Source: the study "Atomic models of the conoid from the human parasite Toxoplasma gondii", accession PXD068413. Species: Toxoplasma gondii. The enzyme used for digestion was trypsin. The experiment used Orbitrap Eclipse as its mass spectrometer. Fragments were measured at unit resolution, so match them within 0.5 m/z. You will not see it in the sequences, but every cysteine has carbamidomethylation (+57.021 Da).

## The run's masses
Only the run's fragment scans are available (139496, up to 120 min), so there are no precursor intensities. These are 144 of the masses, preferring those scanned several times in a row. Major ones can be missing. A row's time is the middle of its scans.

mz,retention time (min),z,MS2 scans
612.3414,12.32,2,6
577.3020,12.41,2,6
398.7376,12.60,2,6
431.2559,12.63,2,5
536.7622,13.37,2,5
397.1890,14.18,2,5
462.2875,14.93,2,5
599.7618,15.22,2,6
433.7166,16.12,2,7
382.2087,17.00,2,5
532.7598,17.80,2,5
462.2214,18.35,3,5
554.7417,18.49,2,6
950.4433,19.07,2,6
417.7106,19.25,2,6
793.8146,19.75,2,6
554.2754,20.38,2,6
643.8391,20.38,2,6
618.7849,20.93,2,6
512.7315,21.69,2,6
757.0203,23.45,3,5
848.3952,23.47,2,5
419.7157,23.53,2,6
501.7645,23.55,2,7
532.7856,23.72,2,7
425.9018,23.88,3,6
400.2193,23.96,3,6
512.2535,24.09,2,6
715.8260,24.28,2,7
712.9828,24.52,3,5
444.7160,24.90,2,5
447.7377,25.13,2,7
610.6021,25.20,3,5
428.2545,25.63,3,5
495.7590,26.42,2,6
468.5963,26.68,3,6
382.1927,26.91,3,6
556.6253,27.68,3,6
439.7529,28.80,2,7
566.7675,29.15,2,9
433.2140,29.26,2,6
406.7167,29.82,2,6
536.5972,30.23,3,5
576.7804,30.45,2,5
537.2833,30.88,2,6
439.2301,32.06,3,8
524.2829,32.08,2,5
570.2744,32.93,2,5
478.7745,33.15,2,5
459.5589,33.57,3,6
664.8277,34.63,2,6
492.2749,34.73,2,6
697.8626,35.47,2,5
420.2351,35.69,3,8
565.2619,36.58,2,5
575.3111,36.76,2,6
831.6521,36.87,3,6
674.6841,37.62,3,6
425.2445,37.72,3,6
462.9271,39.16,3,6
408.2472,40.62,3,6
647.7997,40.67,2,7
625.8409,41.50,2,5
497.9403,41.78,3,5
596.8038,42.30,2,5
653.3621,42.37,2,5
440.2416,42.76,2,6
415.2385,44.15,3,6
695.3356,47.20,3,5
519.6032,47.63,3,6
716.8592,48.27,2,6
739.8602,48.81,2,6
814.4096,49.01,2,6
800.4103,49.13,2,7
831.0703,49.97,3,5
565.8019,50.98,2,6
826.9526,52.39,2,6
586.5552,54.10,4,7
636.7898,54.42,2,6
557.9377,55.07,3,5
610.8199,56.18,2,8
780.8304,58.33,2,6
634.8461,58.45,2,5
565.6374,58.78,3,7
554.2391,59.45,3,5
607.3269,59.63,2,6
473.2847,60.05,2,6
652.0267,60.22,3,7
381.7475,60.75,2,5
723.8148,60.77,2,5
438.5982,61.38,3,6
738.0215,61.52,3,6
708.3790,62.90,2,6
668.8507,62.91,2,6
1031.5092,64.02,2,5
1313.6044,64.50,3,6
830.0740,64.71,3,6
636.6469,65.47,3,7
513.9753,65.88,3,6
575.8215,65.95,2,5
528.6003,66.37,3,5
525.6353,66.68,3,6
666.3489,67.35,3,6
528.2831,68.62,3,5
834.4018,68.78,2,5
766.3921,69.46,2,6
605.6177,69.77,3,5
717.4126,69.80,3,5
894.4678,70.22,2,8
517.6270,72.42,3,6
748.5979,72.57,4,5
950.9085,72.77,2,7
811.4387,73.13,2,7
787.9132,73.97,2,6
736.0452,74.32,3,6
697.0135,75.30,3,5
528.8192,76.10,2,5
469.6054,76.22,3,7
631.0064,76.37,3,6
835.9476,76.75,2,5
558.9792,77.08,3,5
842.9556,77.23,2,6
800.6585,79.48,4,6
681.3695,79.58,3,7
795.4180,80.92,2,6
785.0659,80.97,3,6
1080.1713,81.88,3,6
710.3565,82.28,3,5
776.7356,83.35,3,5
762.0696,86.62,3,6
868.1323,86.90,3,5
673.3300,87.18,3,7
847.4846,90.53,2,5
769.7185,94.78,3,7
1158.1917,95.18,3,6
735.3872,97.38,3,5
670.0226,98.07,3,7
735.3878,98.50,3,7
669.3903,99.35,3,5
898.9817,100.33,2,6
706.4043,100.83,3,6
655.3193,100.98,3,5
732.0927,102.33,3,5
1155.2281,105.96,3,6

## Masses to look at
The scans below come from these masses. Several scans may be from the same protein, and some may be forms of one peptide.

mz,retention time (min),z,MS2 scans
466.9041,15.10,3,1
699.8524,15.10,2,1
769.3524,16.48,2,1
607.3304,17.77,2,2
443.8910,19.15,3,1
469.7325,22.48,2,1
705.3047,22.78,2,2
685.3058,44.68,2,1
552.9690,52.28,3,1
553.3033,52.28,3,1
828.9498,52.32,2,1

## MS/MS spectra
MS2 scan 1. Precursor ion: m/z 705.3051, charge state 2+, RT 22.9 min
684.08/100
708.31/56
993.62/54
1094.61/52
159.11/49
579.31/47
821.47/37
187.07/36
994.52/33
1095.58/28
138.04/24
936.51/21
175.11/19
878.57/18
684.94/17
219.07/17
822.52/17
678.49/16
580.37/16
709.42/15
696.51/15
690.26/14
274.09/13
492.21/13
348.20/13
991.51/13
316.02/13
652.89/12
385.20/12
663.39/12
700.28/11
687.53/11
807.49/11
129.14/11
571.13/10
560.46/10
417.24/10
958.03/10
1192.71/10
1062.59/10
Peak assignments: 159.11 a2 | 175.11 y1 | 187.07 b2 | 316.02 b3 | 417.24 b4 | 492.21 y4 | 579.31 y5 | 580.37 y5 M+1 | 690.26 y6-H2O | 696.51 prec-H2O²⁺ | 708.31 y6 | 709.42 y6 M+1 | 821.47 y7 | 822.52 y7 M+1 | 936.51 y8 | 993.62 y9 | 994.52 y9 M+1 | 1094.61 y10 | 1095.58 y10 M+1
Peptide: DAETGDLESSTER (prob. 99%)
Source protein: Uncharacterized protein (TGRH88_080330, A0A7J6K5X0)

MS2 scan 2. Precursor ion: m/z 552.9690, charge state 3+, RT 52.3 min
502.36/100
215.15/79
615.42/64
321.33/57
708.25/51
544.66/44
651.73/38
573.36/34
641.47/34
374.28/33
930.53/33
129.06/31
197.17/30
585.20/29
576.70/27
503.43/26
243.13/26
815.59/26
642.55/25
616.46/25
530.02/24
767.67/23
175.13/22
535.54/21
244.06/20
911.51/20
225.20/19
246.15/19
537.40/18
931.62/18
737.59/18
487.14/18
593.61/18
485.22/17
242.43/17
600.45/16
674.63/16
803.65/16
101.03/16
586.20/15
Peak assignments: 175.13 y1 | 215.15 a2 | 225.20 b2-H2O | 243.13 b2 | 246.15 y2 | 374.28 y3 | 485.22 y4-NH3 | 502.36 y4 | 503.43 y4 M+1 | 530.02 y9²⁺ | 615.42 y5 | 616.46 y5 M+1 | 651.73 y11²⁺ | 708.25 y12²⁺ | 815.59 y7 | 911.51 b8-H2O | 930.53 y8 | 931.62 y8 M+1
Peptide: ELLDQKDSLLQQAR (prob. 99%)
Source protein: Uncharacterized protein (TGRH88_080330, A0A7J6K5X0)

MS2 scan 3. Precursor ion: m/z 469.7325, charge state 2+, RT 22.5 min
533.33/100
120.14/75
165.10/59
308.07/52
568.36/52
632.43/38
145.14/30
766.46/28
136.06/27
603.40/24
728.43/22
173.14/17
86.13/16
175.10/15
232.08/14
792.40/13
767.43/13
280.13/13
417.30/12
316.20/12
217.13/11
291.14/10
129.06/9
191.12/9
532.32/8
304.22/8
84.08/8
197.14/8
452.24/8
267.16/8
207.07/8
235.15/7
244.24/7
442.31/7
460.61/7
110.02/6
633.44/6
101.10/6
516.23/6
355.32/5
Peak assignments: 86.13 L/I immonium | 136.06 Y immonium | 145.14 a2 | 173.14 b2 | 175.10 y1 | 304.22 y2 | 308.07 a3 | 417.30 y3 | 532.32 y4 | 603.40 y5 | 766.46 y6 | 767.43 y6 M+1
Peptide: TAYADLER (prob. 99%)
Source protein: Uncharacterized protein (TGRH88_080330, A0A7J6K5X0)

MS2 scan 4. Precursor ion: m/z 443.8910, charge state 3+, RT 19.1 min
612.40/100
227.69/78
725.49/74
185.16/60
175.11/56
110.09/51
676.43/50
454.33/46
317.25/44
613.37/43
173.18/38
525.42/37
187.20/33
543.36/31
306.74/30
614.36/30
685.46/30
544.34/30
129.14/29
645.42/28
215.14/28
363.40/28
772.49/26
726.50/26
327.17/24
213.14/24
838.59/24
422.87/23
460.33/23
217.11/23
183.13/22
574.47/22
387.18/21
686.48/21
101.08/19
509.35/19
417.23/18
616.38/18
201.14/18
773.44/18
Peak assignments: 110.09 H immonium | 175.11 y1 | 227.69 y4²⁺ | 306.74 y6²⁺ | 317.25 y3 | 363.40 y7²⁺ | 454.33 y4 | 525.42 y5 | 612.40 y6 | 613.37 y6 M+1 | 725.49 y7 | 726.50 y7 M+1 | 838.59 y8
Peptide: M[+15.9949]NETLLSAHAAR (prob. 99%)
Source protein: Uncharacterized protein (TGRH88_080330, A0A7J6K5X0)

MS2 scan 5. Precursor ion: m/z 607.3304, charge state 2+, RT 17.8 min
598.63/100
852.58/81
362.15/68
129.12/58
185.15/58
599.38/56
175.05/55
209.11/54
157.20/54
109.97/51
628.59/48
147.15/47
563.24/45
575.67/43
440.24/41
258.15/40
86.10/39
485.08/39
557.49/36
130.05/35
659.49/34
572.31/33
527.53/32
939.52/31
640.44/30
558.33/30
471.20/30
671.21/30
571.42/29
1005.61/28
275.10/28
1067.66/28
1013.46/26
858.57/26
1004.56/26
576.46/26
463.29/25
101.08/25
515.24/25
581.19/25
Peak assignments: 86.10 L/I immonium | 129.12 y1-H2O | 147.15 y1 | 157.20 a2 | 185.15 b2 | 275.10 y2 | 362.15 y3 | 515.24 y9²⁺ | 572.31 y10²⁺ | 598.63 prec-H2O²⁺ | 640.44 b6 | 852.58 b8 | 939.52 b9 | 1067.66 b10
Peptide: ALEGRLPDSQK (prob. 99%)
Source protein: Uncharacterized protein (TGRH88_080330, A0A7J6K5X0)

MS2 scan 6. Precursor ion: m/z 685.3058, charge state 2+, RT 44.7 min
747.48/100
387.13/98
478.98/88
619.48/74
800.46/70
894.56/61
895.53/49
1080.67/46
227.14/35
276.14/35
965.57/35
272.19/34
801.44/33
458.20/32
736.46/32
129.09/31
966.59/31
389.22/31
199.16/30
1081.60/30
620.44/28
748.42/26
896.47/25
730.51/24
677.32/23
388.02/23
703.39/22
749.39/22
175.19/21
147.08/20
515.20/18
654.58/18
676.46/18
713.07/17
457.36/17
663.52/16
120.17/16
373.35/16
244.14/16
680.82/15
Peak assignments: 120.17 F immonium | 175.19 y1 | 272.19 b2-H2O | 276.14 y2 | 387.13 b3-H2O | 388.02 b3-H2O M+1 | 389.22 y3 | 458.20 b4-H2O | 619.48 y5 | 620.44 y5 M+1 | 676.46 prec-H2O²⁺ | 730.51 y6-NH3 | 747.48 y6 | 748.42 y6 M+1 | 894.56 y7 | 965.57 y8 | 1080.67 y9 | 1081.60 y9 M+1
Peptide: ECDAFQTELTR (prob. 99%)
Source protein: Uncharacterized protein (TGRH88_080330, A0A7J6K5X0)

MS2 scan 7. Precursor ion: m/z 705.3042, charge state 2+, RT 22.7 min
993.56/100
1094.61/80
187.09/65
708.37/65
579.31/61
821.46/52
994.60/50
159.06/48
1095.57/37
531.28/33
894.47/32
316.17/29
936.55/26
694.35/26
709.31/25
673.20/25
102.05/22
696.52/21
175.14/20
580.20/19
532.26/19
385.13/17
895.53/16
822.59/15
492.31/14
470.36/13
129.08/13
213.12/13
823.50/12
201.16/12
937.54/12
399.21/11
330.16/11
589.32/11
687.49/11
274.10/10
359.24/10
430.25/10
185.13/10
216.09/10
The same precursor as scan 1 and at about the same time. The peaks in common include that scan's y1, y4, y5, y6, y7, y8, y9 and y10.
Peak assignments: 159.06 a2 | 175.14 y1 | 187.09 b2 | 316.17 b3 | 399.21 b4-H2O | 492.31 y4 | 579.31 y5 | 580.20 y5 M+1 | 589.32 b6 | 696.52 prec-H2O²⁺ | 708.37 y6 | 709.31 y6 M+1 | 821.46 y7 | 822.59 y7 M+1 | 936.55 y8 | 937.54 y8 M+1 | 993.56 y9 | 994.60 y9 M+1 | 1094.61 y10 | 1095.57 y10 M+1
Peptide: DAETGDLESSTER (prob. 99%)
Source protein: Uncharacterized protein (TGRH88_080330, A0A7J6K5X0)

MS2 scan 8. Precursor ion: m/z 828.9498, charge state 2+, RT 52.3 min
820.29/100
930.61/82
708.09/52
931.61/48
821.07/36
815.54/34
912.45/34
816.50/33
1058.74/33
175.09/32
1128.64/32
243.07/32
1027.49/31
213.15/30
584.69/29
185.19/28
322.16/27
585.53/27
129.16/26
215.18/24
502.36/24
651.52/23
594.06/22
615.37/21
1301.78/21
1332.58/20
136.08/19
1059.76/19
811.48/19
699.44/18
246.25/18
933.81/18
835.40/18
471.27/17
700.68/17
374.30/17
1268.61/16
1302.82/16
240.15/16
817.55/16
The same neutral mass as scan 2, at another charge and at about the same time. Shared peaks include that scan's y2, y3, y4, y5, y7, y8, y11²⁺ and y12²⁺.
Peak assignments: 175.09 y1 | 215.18 a2 | 243.07 b2 | 246.25 y2 | 374.30 y3 | 471.27 b4 | 502.36 y4 | 594.06 y10²⁺ | 615.37 y5 | 651.52 y11²⁺ | 699.44 a6 | 708.09 y12²⁺ | 815.54 y7 | 820.29 prec-H2O²⁺ | 930.61 y8 | 931.61 y8 M+1 | 1058.74 y9 | 1059.76 y9 M+1 | 1301.78 y11 | 1302.82 y11 M+1
Peptide: ELLDQKDSLLQQAR (prob. 99%)
Source protein: Uncharacterized protein (TGRH88_080330, A0A7J6K5X0)

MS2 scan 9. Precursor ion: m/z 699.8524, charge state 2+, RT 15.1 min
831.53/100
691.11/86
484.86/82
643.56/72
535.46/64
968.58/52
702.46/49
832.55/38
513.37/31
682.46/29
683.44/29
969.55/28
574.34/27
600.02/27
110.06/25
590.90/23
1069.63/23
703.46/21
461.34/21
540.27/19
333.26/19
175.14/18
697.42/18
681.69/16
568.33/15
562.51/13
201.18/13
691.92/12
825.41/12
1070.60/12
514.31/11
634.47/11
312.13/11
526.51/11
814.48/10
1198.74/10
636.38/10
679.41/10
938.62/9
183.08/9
Peak assignments: 110.06 H immonium | 175.14 y1 | 183.08 b2-H2O | 201.18 b2 | 312.13 b3-H2O | 333.26 y3 | 461.34 y4 | 484.86 y8²⁺ | 526.51 y9-H2O²⁺ | 535.46 y9²⁺ | 540.27 a5 | 568.33 b5 | 574.34 y5 | 590.90 y10-H2O²⁺ | 600.02 y10²⁺ | 634.47 y11-H2O²⁺ | 643.56 y11²⁺ | 679.41 b6-H2O | 691.11 prec-H2O²⁺ | 697.42 b6 | 702.46 y6 | 703.46 y6 M+1 | 814.48 y7-NH3 | 825.41 b7 | 831.53 y7 | 832.55 y7 M+1 | 938.62 b8 | 968.58 y8 | 969.55 y8 M+1 | 1069.63 y9 | 1070.60 y9 M+1 | 1198.74 y10
Peptide: LSETHEQLQASR (prob. 99%)
Source protein: Uncharacterized protein (TGRH88_080330, A0A7J6K5X0)

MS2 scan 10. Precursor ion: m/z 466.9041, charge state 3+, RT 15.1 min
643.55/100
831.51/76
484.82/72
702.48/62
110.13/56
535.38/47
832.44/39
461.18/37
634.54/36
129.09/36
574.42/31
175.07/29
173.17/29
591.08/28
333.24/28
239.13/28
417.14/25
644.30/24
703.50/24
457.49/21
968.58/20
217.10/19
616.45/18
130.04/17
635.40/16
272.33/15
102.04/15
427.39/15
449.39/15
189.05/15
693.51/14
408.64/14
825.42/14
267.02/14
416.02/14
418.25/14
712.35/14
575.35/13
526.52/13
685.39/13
The same neutral mass as scan 9, in a different charge state and at about the same time. Recurring here: that scan's y3, y5, y6, y7, y8, y8²⁺, y9²⁺ and y11²⁺.
Peak assignments: 110.13 H immonium | 173.17 a2 | 175.07 y1 | 333.24 y3 | 484.82 y8²⁺ | 526.52 y9-H2O²⁺ | 535.38 y9²⁺ | 574.42 y5 | 575.35 y5 M+1 | 591.08 y10-H2O²⁺ | 634.54 y11-H2O²⁺ | 643.55 y11²⁺ | 685.39 y6-NH3 | 702.48 y6 | 703.50 y6 M+1 | 825.42 b7 | 831.51 y7 | 832.44 y7 M+1 | 968.58 y8
Peptide: LSETHEQLQASR (prob. 99%)
Source protein: Uncharacterized protein (TGRH88_080330, A0A7J6K5X0)

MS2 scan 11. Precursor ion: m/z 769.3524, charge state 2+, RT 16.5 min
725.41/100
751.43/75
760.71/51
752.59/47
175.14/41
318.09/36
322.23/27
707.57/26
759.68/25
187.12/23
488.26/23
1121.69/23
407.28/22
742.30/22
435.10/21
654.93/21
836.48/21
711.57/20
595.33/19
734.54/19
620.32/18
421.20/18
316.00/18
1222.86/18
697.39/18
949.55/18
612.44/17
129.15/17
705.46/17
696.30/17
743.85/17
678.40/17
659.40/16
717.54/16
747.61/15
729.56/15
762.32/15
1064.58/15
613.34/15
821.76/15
Relative to scan 1, the neutral mass is about 128.09 Da heavier. Recurring here: scan 1's b2 and b3. Shifted by that mass: that scan's y4 to 620.32 (y5 here), y5 to 707.57 (y6 here), y6 to 836.48 (y7 here), y7 to 949.55 (y8 here), y8 to 1064.58 (y9 here).
Peak assignments: 129.15 y1-H2O | 187.12 b2 | 316.00 b3 | 620.32 y5 | 707.57 y6 | 760.71 prec-H2O²⁺ | 836.48 y7 | 949.55 y8 | 1064.58 y9 | 1121.69 y10 | 1222.86 y11
Peptide: DAETGDLESSTERK (prob. 99%)
Source protein: Uncharacterized protein (TGRH88_080330, A0A7J6K5X0)

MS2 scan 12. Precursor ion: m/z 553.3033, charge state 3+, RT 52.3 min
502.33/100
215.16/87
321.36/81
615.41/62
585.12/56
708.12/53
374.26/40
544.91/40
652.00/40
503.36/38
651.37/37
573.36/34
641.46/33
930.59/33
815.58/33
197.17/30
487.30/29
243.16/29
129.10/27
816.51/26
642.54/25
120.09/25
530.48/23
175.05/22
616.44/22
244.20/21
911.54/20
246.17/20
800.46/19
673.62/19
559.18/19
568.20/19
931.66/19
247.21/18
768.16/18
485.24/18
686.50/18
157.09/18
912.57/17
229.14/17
Peak assignments: 157.09 y1-H2O | 175.05 y1 | 215.16 a2 | 229.14 y2-NH3 | 243.16 b2 | 246.17 y2 | 374.26 y3 | 485.24 y4-NH3 | 502.33 y4 | 503.36 y4 M+1 | 615.41 y5 | 616.44 y5 M+1 | 651.37 y11²⁺ | 708.12 y12²⁺ | 815.58 y7 | 911.54 b8-H2O | 930.59 y8 | 931.66 y8 M+1
Peptide: ELLDQKDSLLQQAR isolated at M+1 (prob. 99%)
Source protein: Uncharacterized protein (TGRH88_080330, A0A7J6K5X0)

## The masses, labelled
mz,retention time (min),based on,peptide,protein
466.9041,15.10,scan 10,LSETHEQLQASR,Uncharacterized protein (A0A7J6K5X0)
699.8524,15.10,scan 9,LSETHEQLQASR,Uncharacterized protein (A0A7J6K5X0)
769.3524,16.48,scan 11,DAETGDLESSTERK,Uncharacterized protein (A0A7J6K5X0)
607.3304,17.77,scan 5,ALEGRLPDSQK,Uncharacterized protein (A0A7J6K5X0)
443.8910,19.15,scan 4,M[+15.9949]NETLLSAHAAR,Uncharacterized protein (A0A7J6K5X0)
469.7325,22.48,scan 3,TAYADLER,Uncharacterized protein (A0A7J6K5X0)
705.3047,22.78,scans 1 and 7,DAETGDLESSTER,Uncharacterized protein (A0A7J6K5X0)
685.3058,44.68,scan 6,ECDAFQTELTR,Uncharacterized protein (A0A7J6K5X0)
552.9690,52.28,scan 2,ELLDQKDSLLQQAR,Uncharacterized protein (A0A7J6K5X0)
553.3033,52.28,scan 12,ELLDQKDSLLQQAR isolated at M+1,Uncharacterized protein (A0A7J6K5X0)
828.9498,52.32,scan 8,ELLDQKDSLLQQAR,Uncharacterized protein (A0A7J6K5X0)

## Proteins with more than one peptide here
- Scans 1, 2, 3, 4, 5, 6, 7, 8, 9, 10, 11 and 12: 8 peptides of Uncharacterized protein (TGRH88_080330, A0A7J6K5X0). These scans cover residues 241-252, 263-276, 367-380, 470-480, 483-490, 527-538 and 605-615 of its 1272 residues.